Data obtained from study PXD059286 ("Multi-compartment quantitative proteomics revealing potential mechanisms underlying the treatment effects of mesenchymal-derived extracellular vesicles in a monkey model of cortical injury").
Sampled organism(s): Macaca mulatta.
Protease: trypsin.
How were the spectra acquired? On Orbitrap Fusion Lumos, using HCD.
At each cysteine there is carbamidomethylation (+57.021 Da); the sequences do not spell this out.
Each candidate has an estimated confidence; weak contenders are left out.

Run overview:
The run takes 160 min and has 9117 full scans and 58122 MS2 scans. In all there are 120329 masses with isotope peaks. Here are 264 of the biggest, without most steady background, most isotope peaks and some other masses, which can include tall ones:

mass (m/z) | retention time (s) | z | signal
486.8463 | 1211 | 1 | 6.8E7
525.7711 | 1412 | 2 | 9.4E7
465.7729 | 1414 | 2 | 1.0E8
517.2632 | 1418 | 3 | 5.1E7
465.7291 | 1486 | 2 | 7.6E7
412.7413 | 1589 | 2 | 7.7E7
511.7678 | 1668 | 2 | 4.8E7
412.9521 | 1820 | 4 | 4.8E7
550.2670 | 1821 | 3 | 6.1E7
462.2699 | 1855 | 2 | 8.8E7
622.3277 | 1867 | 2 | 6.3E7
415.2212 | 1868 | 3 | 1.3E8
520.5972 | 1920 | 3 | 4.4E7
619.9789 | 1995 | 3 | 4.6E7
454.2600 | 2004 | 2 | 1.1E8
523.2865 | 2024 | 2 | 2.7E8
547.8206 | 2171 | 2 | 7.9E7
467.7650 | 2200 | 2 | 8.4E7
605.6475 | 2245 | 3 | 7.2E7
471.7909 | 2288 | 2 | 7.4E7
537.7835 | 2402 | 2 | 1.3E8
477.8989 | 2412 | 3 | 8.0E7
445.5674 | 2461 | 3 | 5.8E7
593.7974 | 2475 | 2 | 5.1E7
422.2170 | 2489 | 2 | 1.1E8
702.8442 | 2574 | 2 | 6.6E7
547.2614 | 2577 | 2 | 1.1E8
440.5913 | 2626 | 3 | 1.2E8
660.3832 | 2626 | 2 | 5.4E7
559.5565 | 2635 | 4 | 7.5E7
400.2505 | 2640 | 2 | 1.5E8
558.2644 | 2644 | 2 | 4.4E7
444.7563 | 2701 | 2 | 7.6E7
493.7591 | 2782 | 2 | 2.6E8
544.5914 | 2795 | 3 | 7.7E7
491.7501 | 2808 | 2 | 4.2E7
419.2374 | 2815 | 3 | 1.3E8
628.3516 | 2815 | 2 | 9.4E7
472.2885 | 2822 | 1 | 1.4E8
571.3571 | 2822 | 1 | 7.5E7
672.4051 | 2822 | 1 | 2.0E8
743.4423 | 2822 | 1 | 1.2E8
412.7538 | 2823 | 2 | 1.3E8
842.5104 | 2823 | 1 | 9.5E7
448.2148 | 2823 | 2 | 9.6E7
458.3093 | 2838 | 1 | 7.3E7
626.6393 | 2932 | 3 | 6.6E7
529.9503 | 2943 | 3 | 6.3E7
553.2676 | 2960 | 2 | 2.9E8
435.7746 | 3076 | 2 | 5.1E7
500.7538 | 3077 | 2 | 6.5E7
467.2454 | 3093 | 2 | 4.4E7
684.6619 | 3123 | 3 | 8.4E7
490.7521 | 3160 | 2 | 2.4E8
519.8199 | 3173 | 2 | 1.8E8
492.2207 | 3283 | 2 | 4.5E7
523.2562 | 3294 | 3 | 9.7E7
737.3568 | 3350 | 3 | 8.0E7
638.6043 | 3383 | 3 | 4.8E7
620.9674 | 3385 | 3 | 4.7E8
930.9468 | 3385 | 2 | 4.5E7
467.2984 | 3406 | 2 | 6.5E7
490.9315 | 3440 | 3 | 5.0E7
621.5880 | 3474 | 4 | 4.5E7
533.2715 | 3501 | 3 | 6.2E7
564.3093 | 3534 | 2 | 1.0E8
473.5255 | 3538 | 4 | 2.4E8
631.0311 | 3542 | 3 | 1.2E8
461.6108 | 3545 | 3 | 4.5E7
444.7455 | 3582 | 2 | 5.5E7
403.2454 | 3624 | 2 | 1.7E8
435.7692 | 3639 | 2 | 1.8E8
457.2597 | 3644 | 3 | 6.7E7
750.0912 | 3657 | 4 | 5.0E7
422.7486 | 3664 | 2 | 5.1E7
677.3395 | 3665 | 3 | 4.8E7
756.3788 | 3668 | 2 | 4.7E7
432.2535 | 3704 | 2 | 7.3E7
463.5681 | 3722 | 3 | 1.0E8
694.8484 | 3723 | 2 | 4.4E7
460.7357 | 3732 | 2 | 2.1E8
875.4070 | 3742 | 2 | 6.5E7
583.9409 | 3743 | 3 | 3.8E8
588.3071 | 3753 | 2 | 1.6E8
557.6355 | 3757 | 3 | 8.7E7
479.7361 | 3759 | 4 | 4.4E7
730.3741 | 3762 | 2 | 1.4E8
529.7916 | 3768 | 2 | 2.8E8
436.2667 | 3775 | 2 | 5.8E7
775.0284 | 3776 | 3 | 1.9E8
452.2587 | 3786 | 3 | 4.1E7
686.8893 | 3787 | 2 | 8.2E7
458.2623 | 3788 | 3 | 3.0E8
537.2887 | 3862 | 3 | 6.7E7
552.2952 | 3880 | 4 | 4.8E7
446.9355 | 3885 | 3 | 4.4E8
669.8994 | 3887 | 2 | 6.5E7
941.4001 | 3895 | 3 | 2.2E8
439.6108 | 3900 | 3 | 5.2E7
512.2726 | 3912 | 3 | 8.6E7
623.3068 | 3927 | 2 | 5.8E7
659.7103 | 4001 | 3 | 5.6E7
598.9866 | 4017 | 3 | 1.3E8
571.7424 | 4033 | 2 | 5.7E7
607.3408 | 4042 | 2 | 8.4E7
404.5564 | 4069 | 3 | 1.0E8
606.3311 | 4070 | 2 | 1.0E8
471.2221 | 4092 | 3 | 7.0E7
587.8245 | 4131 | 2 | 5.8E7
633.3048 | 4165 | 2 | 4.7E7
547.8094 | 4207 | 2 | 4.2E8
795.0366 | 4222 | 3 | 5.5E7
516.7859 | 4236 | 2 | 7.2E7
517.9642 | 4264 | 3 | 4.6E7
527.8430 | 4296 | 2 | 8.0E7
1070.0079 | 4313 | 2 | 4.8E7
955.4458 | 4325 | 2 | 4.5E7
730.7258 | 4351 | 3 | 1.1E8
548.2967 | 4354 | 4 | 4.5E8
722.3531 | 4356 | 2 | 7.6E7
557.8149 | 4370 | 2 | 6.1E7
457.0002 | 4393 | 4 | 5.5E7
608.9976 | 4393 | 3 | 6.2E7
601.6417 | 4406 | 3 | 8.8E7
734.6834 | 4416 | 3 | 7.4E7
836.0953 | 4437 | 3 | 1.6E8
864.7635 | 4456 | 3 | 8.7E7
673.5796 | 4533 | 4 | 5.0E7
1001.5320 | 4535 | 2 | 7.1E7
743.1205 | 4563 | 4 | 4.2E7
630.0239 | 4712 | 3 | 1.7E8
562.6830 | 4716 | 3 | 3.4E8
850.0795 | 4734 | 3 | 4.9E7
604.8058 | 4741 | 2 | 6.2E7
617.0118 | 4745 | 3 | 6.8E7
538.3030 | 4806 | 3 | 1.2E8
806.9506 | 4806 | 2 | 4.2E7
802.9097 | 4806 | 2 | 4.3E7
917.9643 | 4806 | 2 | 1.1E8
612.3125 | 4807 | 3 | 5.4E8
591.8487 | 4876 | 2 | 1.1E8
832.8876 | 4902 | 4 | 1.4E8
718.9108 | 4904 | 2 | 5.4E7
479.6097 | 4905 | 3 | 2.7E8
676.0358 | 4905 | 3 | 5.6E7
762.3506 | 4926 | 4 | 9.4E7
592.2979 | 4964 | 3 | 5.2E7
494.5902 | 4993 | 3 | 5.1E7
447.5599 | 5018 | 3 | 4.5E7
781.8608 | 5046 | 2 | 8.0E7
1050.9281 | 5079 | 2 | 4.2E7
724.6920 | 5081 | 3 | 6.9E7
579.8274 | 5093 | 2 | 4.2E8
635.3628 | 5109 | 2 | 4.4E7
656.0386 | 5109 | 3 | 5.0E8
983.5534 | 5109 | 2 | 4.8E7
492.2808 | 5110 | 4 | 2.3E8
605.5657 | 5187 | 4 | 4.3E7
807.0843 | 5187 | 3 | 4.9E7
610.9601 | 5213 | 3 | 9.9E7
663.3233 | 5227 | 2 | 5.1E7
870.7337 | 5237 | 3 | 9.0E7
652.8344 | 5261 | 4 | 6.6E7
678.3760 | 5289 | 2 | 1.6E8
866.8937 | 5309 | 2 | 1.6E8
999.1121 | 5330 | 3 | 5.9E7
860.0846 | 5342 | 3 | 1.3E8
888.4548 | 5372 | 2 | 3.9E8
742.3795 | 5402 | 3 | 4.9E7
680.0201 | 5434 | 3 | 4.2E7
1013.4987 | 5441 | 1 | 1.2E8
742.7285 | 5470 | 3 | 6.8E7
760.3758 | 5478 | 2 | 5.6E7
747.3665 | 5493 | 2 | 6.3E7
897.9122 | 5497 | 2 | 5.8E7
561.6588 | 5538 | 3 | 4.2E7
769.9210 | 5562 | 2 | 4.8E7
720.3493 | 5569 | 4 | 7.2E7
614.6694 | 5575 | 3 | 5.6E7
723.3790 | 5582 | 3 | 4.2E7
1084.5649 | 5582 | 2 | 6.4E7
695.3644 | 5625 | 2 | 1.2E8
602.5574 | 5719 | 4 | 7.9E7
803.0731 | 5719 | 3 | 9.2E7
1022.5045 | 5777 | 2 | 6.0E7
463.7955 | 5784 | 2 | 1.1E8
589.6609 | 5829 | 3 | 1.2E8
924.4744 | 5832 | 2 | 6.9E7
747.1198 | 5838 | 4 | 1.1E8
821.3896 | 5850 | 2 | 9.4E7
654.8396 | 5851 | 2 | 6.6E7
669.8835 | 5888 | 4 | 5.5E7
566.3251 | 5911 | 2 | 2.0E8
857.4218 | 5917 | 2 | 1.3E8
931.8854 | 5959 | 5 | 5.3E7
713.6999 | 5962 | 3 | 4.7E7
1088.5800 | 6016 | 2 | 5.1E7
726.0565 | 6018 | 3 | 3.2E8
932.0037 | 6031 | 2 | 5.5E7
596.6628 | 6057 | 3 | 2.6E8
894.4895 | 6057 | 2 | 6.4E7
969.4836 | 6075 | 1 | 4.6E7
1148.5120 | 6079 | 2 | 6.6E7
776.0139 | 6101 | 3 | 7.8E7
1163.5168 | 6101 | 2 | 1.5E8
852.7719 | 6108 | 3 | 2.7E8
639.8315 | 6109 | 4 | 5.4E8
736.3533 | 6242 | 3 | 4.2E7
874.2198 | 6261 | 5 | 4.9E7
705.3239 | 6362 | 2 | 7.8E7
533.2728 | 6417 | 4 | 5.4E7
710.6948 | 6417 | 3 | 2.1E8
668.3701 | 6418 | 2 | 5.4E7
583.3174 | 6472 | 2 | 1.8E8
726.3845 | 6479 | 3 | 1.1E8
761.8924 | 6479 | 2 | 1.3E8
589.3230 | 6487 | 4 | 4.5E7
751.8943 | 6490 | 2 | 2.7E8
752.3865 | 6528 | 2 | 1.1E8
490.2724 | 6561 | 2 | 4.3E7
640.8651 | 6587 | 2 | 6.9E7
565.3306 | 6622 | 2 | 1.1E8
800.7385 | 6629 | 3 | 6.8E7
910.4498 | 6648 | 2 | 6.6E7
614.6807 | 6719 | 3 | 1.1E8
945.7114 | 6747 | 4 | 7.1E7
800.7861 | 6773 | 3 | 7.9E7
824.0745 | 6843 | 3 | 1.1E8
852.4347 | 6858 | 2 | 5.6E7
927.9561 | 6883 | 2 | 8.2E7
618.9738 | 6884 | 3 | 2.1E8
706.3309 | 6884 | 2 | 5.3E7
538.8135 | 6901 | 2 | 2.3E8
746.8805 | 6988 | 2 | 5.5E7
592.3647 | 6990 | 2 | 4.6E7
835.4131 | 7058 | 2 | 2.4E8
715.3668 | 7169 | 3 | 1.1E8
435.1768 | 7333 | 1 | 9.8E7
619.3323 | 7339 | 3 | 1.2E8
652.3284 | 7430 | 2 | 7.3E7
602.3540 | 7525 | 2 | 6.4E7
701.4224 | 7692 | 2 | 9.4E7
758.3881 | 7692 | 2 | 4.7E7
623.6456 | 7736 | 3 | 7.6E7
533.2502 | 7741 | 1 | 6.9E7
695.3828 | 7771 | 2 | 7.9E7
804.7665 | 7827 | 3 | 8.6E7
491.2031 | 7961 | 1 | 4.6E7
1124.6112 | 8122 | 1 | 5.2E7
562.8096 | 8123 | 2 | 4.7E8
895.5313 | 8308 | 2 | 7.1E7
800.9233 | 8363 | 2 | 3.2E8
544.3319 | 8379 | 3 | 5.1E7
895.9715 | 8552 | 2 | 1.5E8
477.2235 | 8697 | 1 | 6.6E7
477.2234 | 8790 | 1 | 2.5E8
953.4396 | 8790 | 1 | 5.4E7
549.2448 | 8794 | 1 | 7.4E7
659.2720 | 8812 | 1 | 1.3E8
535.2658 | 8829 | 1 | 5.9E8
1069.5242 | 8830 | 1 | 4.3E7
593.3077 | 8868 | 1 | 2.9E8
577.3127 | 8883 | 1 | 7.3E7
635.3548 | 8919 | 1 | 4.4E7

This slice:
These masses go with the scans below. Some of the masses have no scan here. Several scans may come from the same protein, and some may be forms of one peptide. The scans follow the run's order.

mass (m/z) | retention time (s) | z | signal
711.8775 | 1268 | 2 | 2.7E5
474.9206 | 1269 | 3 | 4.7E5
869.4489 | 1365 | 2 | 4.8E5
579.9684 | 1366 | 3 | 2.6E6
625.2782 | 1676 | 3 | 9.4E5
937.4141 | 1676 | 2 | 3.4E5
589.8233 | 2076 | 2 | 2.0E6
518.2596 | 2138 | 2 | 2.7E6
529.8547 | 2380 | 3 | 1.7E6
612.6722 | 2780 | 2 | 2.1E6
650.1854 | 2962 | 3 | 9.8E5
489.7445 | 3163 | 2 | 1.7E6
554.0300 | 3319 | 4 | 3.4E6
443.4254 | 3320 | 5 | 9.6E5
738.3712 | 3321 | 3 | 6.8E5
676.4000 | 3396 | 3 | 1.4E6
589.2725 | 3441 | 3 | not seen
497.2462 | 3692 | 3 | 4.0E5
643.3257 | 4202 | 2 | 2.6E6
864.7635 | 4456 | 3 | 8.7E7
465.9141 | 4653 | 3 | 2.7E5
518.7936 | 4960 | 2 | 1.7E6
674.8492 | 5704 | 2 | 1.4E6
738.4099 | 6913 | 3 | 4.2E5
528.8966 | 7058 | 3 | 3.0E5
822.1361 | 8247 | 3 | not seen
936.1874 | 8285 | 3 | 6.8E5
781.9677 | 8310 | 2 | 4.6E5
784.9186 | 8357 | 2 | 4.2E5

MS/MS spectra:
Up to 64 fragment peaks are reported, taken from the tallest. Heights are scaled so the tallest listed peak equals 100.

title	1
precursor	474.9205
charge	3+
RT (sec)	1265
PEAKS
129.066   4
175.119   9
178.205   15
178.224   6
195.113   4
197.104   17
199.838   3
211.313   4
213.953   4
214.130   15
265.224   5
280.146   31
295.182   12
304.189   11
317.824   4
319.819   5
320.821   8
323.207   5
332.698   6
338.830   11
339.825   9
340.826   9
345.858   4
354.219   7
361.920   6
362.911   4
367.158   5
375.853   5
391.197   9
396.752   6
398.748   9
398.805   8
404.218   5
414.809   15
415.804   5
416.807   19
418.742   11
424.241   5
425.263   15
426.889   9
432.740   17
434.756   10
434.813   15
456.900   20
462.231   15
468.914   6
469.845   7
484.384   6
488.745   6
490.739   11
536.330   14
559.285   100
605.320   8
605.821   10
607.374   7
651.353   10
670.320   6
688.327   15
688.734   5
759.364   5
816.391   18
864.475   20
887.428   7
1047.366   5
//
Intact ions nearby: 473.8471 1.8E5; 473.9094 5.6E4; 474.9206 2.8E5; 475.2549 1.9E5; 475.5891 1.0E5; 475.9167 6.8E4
Peak assignments:
175.119	y1 +R
391.197	y3 +SE
462.231	y4 +A
559.285	y5 +P
280.146	y5^2
688.327	y6 +E
759.364	y7 +A
816.391	y8 +G
887.428	y9 +A
605.320	y12^2 +PPK
214.130	b2 +GR
536.330	b5 +PPK
607.374	b6 +A
304.189	b6^2
332.698	b7^2 +G
864.475	b9 +AE
432.740	b9^2
670.320	y6-18
197.104	b2-17
295.182	b6-18^2
468.914	precursor-18^3
129.066	internal AG
195.113	internal PP
323.207	internal PPK
605.821	y12^2 13C
Peptide candidates:
#1 GRPPKAGAEPASER [very strong]
Protein: Kininogen 1 (KNG1, A0A1D5RJ77)

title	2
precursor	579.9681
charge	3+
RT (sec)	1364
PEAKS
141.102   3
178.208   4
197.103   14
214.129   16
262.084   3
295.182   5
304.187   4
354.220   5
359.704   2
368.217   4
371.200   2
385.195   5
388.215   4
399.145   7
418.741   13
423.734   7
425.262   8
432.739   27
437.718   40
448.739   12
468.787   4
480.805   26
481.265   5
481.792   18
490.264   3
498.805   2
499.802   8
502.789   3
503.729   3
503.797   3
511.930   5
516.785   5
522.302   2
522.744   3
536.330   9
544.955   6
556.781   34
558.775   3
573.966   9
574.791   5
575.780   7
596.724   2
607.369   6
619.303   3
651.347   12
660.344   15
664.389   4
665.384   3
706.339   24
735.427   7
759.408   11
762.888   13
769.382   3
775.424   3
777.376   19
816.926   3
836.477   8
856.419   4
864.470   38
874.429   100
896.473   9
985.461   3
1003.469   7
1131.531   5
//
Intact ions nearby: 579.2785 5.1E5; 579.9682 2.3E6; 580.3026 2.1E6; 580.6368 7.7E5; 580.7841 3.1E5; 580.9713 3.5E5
Relative to scan 1, this peptide measures about 315.14 Da heavier. The peaks in common include that scan's b2, b5, b6, b6^2, b9 and b9^2. Shifted by that mass, divided by the ion's charge: scan 1's y1 to 490.264 (y4 here), y3 to 706.339 (y6 here), y4 to 777.376 (y7 here), y5 to 874.429 (y8 here), y5^2 to 437.718 (y8^2 here).
Peak assignments:
490.264	y4
619.303	y5 +E
706.339	y6 +S
777.376	y7 +A
874.429	y8 +P
437.718	y8^2
1003.469	y9 +E
1131.531	y11 +GA
762.888	y15^2
214.129	b2 +GR
536.330	b5 +PPK
607.369	b6 +A
304.187	b6^2
664.389	b7 +G
735.427	b8 +A
368.217	b8^2
864.470	b9 +E
432.739	b9^2
481.265	b10^2 +P
516.785	b11^2 +A
816.926	b16^2
856.419	y8-18
985.461	y9-18
197.103	b2-17
295.182	b6-18^2
359.704	b8-17^2
423.734	b9-18^2
836.477	a9
573.966	precursor-18^3
522.302	internal PPKAGA
Peptide candidates:
#1 GRPPKAGAEPASEREVS [very strong]
Protein: Kininogen 1 (KNG1, A0A1D5RJ77)

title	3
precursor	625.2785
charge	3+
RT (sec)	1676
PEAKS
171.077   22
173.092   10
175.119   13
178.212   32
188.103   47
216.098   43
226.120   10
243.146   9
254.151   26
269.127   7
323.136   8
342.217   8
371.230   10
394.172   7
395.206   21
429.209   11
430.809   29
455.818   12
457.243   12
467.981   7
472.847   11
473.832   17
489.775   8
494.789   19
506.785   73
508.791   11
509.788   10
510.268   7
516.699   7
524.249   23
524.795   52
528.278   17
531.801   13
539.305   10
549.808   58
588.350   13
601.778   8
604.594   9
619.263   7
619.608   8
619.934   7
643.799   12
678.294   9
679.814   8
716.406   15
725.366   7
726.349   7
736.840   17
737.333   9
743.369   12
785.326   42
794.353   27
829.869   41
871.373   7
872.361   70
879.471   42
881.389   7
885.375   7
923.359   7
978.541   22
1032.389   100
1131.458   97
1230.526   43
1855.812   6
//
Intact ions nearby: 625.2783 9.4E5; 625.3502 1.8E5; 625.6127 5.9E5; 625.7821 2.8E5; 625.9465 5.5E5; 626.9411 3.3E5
Peak assignments:
175.119	y1 +R
395.206	y3 +GY
524.249	y4 +E
785.326	y6 +CT
872.361	y7 +S
1032.389	y8 +C
516.699	y8^2
1131.458	y9 +V
1230.526	y10 +V
679.814	y11^2 +K
736.840	y12^2 +N
794.353	y13^2 +D
829.869	y14^2 +A
216.098	b2 +NT
743.369	b7
269.127	b3-18
725.366	b7-18
726.349	b7-17
188.103	a2
619.608	precursor-17^3
173.092	internal TA
243.146	internal NK
342.217	internal NKV
429.209	internal ADNK
457.243	internal DNKV
Peptide candidates:
#1 NTADNKVVCSCTEGYR [very strong]
Protein: Coagulation factor IX (F9, F7G6J5)

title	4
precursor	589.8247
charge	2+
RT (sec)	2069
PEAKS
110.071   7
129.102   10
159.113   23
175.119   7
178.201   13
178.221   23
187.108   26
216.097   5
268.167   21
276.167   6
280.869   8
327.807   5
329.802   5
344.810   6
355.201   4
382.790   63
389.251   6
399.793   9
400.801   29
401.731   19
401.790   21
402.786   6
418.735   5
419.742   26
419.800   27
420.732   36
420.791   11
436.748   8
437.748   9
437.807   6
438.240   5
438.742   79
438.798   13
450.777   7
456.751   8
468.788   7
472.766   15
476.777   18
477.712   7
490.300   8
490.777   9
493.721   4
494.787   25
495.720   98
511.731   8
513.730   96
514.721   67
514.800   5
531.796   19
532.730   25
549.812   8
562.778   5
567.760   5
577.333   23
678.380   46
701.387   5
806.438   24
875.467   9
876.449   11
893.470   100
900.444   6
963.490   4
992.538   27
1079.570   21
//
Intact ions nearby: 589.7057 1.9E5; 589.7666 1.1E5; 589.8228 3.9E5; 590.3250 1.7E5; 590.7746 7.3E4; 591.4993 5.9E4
Peak assignments:
175.119	y1 +R
276.167	y2 +T
389.251	y3 +L
490.300	y4 +T
577.333	y5 +S
678.380	y6 +T
806.438	y7 +Q
893.470	y8 +S
992.538	y9 +V
1079.570	y10 +S
187.108	b2 +VS
875.467	y8-18
876.449	y8-17
268.167	b3-18
355.201	b4-18
159.113	a2
Peptide candidates:
#1 VSVSQTSTLTR [very strong]
Protein: Coagulation factor IX (F9, F7G6J5)

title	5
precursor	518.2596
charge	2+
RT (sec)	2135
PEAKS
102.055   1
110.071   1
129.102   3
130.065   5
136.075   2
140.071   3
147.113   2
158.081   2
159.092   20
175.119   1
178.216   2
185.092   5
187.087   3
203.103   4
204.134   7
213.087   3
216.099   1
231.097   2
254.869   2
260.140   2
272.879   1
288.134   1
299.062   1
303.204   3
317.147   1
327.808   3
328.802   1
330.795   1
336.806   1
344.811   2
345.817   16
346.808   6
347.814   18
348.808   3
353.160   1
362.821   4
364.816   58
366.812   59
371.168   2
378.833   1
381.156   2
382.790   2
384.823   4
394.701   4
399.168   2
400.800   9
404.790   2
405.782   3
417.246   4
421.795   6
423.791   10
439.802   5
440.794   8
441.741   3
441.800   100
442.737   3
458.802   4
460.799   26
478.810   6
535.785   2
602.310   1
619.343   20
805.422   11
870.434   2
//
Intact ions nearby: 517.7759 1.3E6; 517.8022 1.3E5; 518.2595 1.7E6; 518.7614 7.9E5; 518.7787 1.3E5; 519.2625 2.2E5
Peak assignments:
147.113	y1 +K
204.134	y2 +G
303.204	y3 +V
417.246	y4 +N
619.343	y6 +TT
805.422	y7 +W
231.097	b2 +ET
129.102	y1-18
602.310	y6-17
394.701	y7-17^2
213.087	b2-18
399.168	b3-18
102.055	a1
203.103	a2
159.092	imm. W
Peptide candidates:
#1 ETWTTNVGK [very strong]
Protein: Prothrombin (EGK_06305, G7NDG8)

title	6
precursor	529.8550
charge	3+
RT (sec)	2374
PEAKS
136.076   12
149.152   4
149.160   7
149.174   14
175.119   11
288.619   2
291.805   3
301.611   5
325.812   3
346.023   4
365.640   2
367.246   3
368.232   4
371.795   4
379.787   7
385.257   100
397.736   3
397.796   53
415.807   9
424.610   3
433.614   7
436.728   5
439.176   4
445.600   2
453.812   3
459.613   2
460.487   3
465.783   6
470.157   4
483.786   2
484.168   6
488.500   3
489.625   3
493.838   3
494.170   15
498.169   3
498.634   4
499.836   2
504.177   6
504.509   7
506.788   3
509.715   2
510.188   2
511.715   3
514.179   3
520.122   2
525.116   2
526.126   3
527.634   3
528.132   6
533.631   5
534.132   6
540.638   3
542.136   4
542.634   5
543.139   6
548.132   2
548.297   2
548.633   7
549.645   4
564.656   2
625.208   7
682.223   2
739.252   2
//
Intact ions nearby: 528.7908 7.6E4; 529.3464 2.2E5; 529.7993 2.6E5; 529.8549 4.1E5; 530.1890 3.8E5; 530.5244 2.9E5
Peak assignments: no ion series assigned
Peptide candidates: no confident match

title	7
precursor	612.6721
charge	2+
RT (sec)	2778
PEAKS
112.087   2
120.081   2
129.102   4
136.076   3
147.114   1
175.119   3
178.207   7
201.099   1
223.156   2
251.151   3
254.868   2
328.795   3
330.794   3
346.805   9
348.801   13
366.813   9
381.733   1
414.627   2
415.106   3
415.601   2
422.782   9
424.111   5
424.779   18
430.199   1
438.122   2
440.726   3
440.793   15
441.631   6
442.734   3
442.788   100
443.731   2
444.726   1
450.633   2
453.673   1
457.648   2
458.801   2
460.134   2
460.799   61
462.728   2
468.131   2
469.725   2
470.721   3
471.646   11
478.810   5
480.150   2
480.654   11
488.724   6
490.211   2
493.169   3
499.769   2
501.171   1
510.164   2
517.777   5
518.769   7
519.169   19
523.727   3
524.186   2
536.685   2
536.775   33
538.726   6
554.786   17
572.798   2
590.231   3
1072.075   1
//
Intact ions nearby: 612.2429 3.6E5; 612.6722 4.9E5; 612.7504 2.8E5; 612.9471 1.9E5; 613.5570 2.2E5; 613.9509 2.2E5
Peak assignments: no ion series assigned
Peptide candidates: unidentified

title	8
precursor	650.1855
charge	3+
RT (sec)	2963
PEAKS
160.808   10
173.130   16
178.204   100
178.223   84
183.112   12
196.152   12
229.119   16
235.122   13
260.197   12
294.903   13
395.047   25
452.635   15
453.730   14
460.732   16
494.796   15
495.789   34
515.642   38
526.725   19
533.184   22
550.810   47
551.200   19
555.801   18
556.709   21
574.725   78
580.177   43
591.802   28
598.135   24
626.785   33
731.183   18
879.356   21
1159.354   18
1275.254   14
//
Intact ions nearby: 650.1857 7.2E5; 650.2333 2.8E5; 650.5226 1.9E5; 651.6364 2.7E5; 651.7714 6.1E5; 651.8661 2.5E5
Peak assignments: no ion series assigned
Peptide candidates: not identified

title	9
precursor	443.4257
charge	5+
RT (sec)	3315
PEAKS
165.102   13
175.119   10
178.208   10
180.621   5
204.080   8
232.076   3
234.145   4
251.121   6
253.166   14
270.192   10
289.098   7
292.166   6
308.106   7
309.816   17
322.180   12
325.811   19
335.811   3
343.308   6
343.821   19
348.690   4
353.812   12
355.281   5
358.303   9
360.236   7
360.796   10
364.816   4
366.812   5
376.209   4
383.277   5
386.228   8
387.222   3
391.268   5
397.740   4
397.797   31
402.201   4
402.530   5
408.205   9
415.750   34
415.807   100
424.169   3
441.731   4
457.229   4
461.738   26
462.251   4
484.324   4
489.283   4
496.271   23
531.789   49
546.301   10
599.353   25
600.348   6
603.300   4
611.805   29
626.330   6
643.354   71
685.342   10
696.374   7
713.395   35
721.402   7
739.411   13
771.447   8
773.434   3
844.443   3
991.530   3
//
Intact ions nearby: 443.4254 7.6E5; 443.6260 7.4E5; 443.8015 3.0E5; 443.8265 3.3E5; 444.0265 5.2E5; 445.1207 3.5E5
Peak assignments:
175.119	y1 +R
360.236	y3 +GK
180.621	y3^2
489.283	y4 +E
546.301	y5 +G
643.354	y6 +P
322.180	y6^2
771.447	y7 +K
386.228	y7^2
991.530	y9 +GY
496.271	y9^2
531.789	y10^2 +A
611.805	y11^2 +C
408.205	y11^3
685.342	y12^2 +F
457.229	y12^3
270.192	b2 +IR
383.277	b3 +I
484.324	b4 +T
599.353	b5 +D
713.395	b6 +N
844.443	b7 +M
626.330	y6-17
253.166	b2-17
696.374	b6-17
348.690	b6-17^2
355.281	a3
204.080	internal CA-28
232.076	internal CA
289.098	internal CAG
292.166	internal YK
308.106	internal FC
Peptide candidates:
#1 IRITDNMFCAGYKPGEGKR [very strong]
Protein: Prothrombin (EGK_06305, G7NDG8)

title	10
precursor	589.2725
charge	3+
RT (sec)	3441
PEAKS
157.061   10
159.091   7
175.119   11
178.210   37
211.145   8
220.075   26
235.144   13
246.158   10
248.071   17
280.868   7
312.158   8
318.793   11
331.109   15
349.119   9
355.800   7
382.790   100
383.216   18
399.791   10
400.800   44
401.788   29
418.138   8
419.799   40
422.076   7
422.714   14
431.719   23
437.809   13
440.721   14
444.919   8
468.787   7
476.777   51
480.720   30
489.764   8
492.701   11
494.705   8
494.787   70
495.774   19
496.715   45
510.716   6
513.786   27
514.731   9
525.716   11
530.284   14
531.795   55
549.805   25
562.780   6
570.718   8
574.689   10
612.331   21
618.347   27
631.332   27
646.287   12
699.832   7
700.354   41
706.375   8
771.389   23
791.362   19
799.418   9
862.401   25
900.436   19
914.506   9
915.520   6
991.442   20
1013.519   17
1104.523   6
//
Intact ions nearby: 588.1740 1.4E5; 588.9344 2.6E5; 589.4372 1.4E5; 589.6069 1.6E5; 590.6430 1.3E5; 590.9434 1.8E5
Peak assignments: no ion series assigned
Peptide candidates: unidentified

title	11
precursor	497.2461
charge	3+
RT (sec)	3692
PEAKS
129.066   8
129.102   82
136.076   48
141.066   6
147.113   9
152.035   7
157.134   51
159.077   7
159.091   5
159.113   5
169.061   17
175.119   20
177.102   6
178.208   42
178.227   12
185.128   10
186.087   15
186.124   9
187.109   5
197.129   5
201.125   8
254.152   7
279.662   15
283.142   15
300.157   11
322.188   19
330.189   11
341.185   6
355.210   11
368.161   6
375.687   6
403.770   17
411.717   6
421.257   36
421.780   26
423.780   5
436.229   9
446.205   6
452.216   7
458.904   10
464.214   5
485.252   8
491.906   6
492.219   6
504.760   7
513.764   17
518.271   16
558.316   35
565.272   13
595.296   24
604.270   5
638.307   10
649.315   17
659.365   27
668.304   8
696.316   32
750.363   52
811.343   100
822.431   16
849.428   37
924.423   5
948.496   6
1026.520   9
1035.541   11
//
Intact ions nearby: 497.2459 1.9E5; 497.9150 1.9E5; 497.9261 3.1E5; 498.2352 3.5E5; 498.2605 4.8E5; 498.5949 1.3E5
Peak assignments:
175.119	y1 +R
322.188	y2 +F
421.257	y3 +V
558.316	y4 +H
279.662	y4^2
659.365	y5 +T
330.189	y5^2
822.431	y6 +Y
411.717	y6^2
485.252	y7^2 +F
1026.520	y8 +G
513.764	y8^2
595.296	y9^2 +Y
458.904	y11^3 +GK
464.214	b4
668.304	b6 +GF
504.760	y8-18^2
283.142	b3-18
446.205	b4-18
368.161	internal YGF
136.076	imm. Y
Peptide candidates:
#1 DGKYGFYTHVFR [very strong]
Protein: Prothrombin (EGK_06305, G7NDG8)
Likely also present: GQGTLSVVTMYHAK (3+), giving y1 147.113, b2 186.087, y3 355.210, y4 518.271, y5 649.315, y6 750.363, y7 849.428, y8 948.496

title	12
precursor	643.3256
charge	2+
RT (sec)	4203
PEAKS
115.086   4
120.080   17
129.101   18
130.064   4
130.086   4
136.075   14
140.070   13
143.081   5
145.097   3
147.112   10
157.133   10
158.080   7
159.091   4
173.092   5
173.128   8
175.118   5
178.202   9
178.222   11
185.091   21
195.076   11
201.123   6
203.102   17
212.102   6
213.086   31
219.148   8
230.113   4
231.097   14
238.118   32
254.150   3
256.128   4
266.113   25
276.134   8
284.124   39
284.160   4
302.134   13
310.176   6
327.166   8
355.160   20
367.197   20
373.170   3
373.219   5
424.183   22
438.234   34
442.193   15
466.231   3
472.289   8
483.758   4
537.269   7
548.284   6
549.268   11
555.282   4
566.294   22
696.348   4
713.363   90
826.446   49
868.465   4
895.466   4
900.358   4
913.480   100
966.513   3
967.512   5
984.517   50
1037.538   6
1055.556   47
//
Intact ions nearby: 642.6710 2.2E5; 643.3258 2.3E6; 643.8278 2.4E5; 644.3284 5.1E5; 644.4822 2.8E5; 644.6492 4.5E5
Peak assignments:
147.112	y1 +K
310.176	y2 +Y
367.197	y3 +G
438.234	y4 +A
566.294	y5 +Q
713.363	y6 +F
826.446	y7 +L
913.480	y8 +S
984.517	y9 +A
1055.556	y10 +A
231.097	b2 +ET
302.134	b3 +A
373.170	b4 +A
129.101	y1-18
130.086	y1-17
549.268	y5-17
895.466	y8-18
966.513	y9-18
483.758	y9-18^2
1037.538	y10-18
213.086	b2-18
284.124	b3-18
355.160	b4-18
442.193	b5-18
555.282	b6-18
203.102	a2
115.086	internal AA-28
143.081	internal AA
145.097	internal TA-28
173.092	internal TA
173.128	internal SL-28
201.123	internal SL
212.102	internal AAS-18
230.113	internal AAS
276.134	internal FQ
120.080	imm. F
136.075	imm. Y
Peptide candidates:
#1 ETAASLFQAGYK [very strong]
Protein: Prothrombin (EGK_06305, G7NDG8)

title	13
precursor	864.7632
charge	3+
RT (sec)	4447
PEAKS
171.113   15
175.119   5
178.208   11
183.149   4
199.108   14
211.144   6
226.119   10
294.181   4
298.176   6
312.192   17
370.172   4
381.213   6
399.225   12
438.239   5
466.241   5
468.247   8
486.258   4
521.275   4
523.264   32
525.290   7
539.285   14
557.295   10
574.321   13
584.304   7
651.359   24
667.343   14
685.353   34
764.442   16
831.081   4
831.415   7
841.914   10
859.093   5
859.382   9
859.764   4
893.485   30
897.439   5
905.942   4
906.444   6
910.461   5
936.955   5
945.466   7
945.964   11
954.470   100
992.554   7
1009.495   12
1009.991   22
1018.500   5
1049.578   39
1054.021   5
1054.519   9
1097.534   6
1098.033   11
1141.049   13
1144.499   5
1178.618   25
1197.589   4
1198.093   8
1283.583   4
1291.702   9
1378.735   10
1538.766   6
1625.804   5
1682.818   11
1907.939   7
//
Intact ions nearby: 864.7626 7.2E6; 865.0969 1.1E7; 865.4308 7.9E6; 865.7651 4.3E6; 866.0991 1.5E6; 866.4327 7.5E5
Peak assignments: no ion series assigned
Peptide candidates: unidentified

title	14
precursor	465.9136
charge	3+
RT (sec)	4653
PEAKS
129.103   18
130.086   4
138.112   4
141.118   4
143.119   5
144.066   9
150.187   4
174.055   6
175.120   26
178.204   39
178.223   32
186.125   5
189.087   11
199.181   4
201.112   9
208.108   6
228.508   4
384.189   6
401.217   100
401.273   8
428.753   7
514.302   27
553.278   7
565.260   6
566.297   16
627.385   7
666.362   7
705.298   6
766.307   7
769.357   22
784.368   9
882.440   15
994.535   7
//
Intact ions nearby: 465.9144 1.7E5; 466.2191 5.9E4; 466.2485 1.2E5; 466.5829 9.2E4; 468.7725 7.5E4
Peak assignments:
175.120	y1 +R
401.217	y3 +PE
201.112	y3^2
514.302	y4 +L
627.385	y5 +L
994.535	y8 +YGF
565.260	b5
769.357	b7 +GF
882.440	b8 +L
384.189	b4-18
189.087	a2
186.125	internal GK
Peptide candidates:
#1 DTGKYGFLLPER [very strong]
Protein: Carboxypeptidase B2 (ZC3H13, A0A5F7ZFU2)

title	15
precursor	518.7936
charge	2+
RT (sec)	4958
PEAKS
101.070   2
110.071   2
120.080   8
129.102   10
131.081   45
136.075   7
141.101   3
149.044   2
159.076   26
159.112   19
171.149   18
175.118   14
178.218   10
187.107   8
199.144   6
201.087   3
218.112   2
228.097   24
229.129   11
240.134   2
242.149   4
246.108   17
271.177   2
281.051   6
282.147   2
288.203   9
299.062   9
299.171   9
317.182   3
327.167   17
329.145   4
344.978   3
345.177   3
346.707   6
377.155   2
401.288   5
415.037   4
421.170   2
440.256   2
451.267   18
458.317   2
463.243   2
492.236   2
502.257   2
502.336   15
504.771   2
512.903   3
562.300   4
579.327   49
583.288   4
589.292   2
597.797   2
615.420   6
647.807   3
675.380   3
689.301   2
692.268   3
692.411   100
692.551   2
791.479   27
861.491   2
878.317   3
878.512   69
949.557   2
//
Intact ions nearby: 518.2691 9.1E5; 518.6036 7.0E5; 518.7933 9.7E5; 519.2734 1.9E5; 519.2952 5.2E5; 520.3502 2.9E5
Peak assignments:
175.118	y1 +R
288.203	y2 +L
451.267	y3 +Y
579.327	y4 +Q
692.411	y5 +L
346.707	y5^2
791.479	y6 +V
878.512	y7 +S
949.557	y8 +A
159.076	b2 +SA
246.108	b3 +S
345.177	b4 +V
271.177	y2-17
562.300	y4-17
675.380	y5-17
861.491	y7-17
228.097	b3-18
327.167	b4-18
440.256	b5-18
131.081	a2
218.112	a3
317.182	a4
159.112	internal SV-28
187.107	internal SV
242.149	internal LQ
101.070	imm. Q
136.075	imm. Y
Peptide candidates:
#1 SASVLQYLR [very strong]
Protein: Coagulation factor IX (F9, F7G6J5)

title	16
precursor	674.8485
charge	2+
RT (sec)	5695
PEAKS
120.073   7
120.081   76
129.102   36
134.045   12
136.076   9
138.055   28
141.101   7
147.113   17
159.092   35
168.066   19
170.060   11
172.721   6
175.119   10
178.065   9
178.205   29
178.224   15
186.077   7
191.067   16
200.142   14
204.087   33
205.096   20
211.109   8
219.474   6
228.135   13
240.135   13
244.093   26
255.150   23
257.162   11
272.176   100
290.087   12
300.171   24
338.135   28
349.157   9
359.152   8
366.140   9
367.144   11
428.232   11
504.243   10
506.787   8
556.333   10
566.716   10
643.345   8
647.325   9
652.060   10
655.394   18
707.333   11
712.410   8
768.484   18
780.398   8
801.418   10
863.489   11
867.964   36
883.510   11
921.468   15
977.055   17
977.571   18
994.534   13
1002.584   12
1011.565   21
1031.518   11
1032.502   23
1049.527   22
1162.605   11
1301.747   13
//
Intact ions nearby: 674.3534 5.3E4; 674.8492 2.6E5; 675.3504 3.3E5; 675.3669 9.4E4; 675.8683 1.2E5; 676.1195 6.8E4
Peak assignments:
134.045	y1 +D
191.067	y2 +G
338.135	y3 +F
921.468	y8
1049.527	y9 +Q
1162.605	y10 +I
300.171	b2 +WI
428.232	b3 +Q
556.333	b4 +K
655.394	b5 +V
768.484	b6 +I
883.510	b7 +D
1011.565	b8 +Q
1031.518	y9-18
1032.502	y9-17
994.534	b8-17
272.176	a2
205.096	internal FG
244.093	internal DQ
257.162	internal QK
504.243	internal IDQF
120.081	imm. F
159.092	imm. W
Peptide candidates:
#1 WIQKVIDQFGD [very strong]
Protein: Prothrombin (EGK_06305, G7NDG8)

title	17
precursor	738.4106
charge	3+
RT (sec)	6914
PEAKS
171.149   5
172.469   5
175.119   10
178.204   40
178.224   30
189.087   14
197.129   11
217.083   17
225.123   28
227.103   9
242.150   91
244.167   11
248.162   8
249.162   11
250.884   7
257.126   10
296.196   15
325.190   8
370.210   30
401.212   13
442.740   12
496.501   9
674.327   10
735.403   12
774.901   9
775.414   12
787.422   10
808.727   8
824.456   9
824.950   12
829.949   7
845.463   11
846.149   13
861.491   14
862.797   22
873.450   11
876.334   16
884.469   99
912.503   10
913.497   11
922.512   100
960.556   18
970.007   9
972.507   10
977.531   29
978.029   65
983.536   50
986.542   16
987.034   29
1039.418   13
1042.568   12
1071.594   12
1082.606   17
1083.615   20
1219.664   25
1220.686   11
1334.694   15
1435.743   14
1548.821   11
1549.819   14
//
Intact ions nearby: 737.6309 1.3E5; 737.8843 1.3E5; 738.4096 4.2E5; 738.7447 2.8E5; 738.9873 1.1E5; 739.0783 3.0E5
Peak assignments:
175.119	y1 +R
401.212	y3 +PE
674.327	y5 +CL
787.422	y6 +L
884.469	y7 +P
442.740	y7^2
983.536	y8 +V
1082.606	y9 +V
1219.664	y10 +H
1334.694	y11 +D
1435.743	y12 +T
1548.821	y13 +L
824.456	y14^2 +V
922.512	y16^2 +PV
986.542	y17^2 +Q
242.150	b2 +LQ
370.210	b3 +Q
913.497	y16-18^2
978.029	y17-17^2
225.123	b2-17
977.531	b9-17
189.087	internal TD-28
197.129	internal PV
217.083	internal TD
227.103	internal PE
257.126	internal QQ
296.196	internal PVV
325.190	internal QPV
1083.615	y9 13C
1549.819	y13 13C
Peptide candidates:
#1 LQQPVVLTDHVVPLCLPER [very strong]
Protein: Coagulation factor VII (F7, A0A0B4J1C9)

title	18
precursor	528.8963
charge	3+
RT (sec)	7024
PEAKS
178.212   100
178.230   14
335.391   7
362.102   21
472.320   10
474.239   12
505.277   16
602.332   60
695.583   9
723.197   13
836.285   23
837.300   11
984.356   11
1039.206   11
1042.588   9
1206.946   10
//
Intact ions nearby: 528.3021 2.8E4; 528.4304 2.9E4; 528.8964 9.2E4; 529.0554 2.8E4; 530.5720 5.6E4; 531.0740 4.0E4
Peak assignments: no ion series assigned
Peptide candidates: none found

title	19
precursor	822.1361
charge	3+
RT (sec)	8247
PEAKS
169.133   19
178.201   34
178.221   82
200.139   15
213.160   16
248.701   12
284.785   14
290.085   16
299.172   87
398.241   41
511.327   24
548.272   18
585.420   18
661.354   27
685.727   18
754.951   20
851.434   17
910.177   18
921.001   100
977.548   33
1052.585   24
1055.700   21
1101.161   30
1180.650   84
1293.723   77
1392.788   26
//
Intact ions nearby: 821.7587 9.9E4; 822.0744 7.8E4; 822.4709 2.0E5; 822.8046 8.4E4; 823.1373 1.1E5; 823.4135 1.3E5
Peak assignments:
1052.585	y9
1180.650	y11 +GA
1293.723	y12 +L
1392.788	y13 +V
921.001	y17^2
977.548	y18^2 +I
299.172	b3 +VAQ
398.241	b4 +V
511.327	b5 +I
213.160	internal VI
548.272	internal PSTYV
661.354	internal PSTYVL
Peptide candidates:
#1 VAQVIIPSTYVLGATNHDIALLR [strong]
Protein: Coagulation factor VII (F7, A0A0B4J1C9)

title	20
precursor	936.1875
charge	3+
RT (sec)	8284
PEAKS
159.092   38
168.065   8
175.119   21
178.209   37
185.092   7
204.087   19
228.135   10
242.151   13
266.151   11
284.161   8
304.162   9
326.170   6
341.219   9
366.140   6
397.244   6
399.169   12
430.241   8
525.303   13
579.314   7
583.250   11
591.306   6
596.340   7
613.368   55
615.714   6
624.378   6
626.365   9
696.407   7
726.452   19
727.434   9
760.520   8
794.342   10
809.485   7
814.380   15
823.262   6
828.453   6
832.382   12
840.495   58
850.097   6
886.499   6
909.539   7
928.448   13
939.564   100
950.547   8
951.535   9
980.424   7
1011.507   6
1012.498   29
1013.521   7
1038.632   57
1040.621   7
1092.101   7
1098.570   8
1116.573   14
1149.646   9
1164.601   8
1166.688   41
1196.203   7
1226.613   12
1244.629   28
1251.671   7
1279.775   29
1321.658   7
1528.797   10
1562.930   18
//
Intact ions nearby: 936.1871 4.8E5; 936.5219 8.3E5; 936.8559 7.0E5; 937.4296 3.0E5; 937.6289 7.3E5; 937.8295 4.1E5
Peak assignments:
175.119	y1 +R
304.162	y2 +E
613.368	y5 +PIV
726.452	y6 +L
840.495	y7 +N
939.564	y8 +V
1038.632	y9 +V
1166.688	y10 +Q
1279.775	y11 +L
1562.930	y14 +PSV
832.382	b7
1116.573	b10 +GKV
1244.629	b11 +Q
596.340	y5-17
399.169	b3-18
814.380	b7-18
1098.570	b10-18
1226.613	b11-18
185.092	internal PS
228.135	internal VQ
242.151	internal LQ
266.151	internal PSV-18
284.161	internal PSV
341.219	internal VLQ
397.244	internal PSVL
525.303	internal PSVLQ
159.092	imm. W
Peptide candidates:
#1 ETWTTNVGKVQPSVLQVVNLPIVER [very strong]
Protein: Prothrombin (EGK_06305, G7NDG8)

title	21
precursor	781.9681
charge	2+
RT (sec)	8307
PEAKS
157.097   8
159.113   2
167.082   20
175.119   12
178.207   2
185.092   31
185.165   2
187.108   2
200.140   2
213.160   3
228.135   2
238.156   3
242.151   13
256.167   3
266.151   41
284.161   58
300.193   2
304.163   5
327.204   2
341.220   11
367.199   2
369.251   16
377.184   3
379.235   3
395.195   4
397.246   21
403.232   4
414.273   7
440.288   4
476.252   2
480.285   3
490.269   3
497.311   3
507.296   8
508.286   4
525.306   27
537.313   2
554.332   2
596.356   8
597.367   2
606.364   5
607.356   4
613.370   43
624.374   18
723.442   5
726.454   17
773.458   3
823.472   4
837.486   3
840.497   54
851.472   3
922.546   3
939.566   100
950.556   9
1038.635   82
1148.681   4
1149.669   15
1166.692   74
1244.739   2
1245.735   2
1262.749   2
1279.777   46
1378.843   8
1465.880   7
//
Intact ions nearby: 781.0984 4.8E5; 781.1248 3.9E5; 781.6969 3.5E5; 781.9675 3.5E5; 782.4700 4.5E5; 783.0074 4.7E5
Peak assignments:
175.119	y1 +R
304.163	y2 +E
403.232	y3 +V
613.370	y5 +PI
726.454	y6 +L
840.497	y7 +N
939.566	y8 +V
1038.635	y9 +V
1166.692	y10 +Q
1279.777	y11 +L
1378.843	y12 +V
1465.880	y13 +S
185.092	b2 +PS
284.161	b3 +V
397.246	b4 +L
525.306	b5 +Q
624.374	b6 +V
723.442	b7 +V
837.486	b8 +N
823.472	y7-17
922.546	y8-17
1148.681	y10-18
1149.669	y10-17
1262.749	y11-17
167.082	b2-18
266.151	b3-18
379.235	b4-18
507.296	b5-18
606.364	b6-18
157.097	a2
256.167	a3
369.251	a4
497.311	a5
773.458	precursor-17^2
159.113	internal SV-28
185.165	internal VL-28
187.108	internal SV
200.140	internal QV-28
213.160	internal VL
228.135	internal QV
242.151	internal LQ
300.193	internal SVL
327.204	internal QVV
341.220	internal VLQ
440.288	internal VLQV
Peptide candidates:
#1 PSVLQVVNLPIVER [weak]
#2 PSVLQVVNLPLVER [weak]
Protein: Prothrombin (EGK_06305, G7NDG8)

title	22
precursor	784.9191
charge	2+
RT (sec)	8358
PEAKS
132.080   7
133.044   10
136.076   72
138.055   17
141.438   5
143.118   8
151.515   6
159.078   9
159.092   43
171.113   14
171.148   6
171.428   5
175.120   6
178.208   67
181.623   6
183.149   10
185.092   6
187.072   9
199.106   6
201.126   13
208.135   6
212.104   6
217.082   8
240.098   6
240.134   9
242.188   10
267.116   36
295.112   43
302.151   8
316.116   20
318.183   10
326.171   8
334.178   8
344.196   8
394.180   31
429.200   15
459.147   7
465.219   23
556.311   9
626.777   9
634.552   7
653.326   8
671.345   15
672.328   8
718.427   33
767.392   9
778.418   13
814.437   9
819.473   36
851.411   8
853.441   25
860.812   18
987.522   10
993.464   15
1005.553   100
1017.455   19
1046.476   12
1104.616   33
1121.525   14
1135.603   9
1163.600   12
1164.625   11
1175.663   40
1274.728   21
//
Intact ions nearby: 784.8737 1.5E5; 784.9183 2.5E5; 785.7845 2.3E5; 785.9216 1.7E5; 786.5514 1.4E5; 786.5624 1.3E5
Peak assignments:
175.120	y1 +R
718.427	y6
819.473	y7 +T
1005.553	y8 +W
1104.616	y9 +V
1175.663	y10 +A
1274.728	y11 +V
295.112	b2 +MY
394.180	b3 +V
465.219	b4 +A
851.411	b7 +VWT
267.116	a2
143.118	internal VA-28
171.113	internal VA
334.178	internal YVA
136.076	imm. Y
159.092	imm. W
Peptide candidates:
#1 MYVAVWTPYGIIR [very strong]
Protein: Coagulation factor XIII A chain (F13A1, F7D3L5)

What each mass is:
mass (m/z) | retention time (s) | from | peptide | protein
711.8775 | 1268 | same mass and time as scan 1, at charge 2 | GRPPKAGAEPASER | KNG1
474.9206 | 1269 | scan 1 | GRPPKAGAEPASER | KNG1
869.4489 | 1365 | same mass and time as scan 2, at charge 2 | GRPPKAGAEPASEREVS | KNG1
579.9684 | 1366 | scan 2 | GRPPKAGAEPASEREVS | KNG1
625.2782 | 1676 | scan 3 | NTADNKVVCSCTEGYR | Coagulation factor IX (F7G6J5)
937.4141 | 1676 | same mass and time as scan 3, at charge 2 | NTADNKVVCSCTEGYR | Coagulation factor IX (F7G6J5)
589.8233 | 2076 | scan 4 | VSVSQTSTLTR | Coagulation factor IX (F7G6J5)
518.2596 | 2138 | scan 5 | ETWTTNVGK | Prothrombin (G7NDG8)
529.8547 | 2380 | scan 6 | unassigned | -
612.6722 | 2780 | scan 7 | unassigned | -
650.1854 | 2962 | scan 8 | unassigned | -
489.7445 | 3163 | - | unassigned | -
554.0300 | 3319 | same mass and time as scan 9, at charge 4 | IRITDNMFCAGYKPGEGKR | Prothrombin (G7NDG8)
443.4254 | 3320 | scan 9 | IRITDNMFCAGYKPGEGKR | Prothrombin (G7NDG8)
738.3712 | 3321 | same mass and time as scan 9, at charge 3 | IRITDNMFCAGYKPGEGKR | Prothrombin (G7NDG8)
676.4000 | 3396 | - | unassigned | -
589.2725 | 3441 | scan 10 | unassigned | -
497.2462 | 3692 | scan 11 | DGKYGFYTHVFR | Prothrombin (G7NDG8)
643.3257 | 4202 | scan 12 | ETAASLFQAGYK | Prothrombin (G7NDG8)
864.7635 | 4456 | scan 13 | unassigned | -
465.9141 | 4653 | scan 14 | DTGKYGFLLPER | ZC3H13
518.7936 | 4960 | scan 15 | SASVLQYLR | Coagulation factor IX (F7G6J5)
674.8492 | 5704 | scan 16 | WIQKVIDQFGD | Prothrombin (G7NDG8)
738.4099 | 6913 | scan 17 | LQQPVVLTDHVVPLCLPER | Coagulation factor VII (A0A0B4J1C9)
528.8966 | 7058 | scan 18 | unassigned | -
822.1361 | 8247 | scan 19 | VAQVIIPSTYVLGATNHDIALLR | Coagulation factor VII (A0A0B4J1C9)
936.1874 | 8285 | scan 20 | ETWTTNVGKVQPSVLQVVNLPIVER | Prothrombin (G7NDG8)
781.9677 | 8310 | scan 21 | PSVLQVVNLPIVER (I or L uncertain) | Prothrombin (G7NDG8)
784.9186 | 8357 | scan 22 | MYVAVWTPYGIIR | F13A1

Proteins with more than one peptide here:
- Scans 1 and 2: 2 peptides of Kininogen 1 (KNG1, A0A1D5RJ77). These scans cover residues 411-427 of its 427 residues.
- Scans 3, 4 and 15: 3 peptides of Coagulation factor IX (F9, F7G6J5). These scans cover residues 147-162, 181-191 and 365-373 of its 461 residues.
- Scans 5, 9, 11, 12, 16, 20 and 21: 7 peptides of Prothrombin (EGK_06305, G7NDG8). These scans cover residues 485-496, 507-531, 540-558, 595-606 and 610-620 of its 620 residues.
- Scans 17 and 19: 2 peptides of Coagulation factor VII (F7, A0A0B4J1C9). These scans cover residues 345-386 of its 526 residues.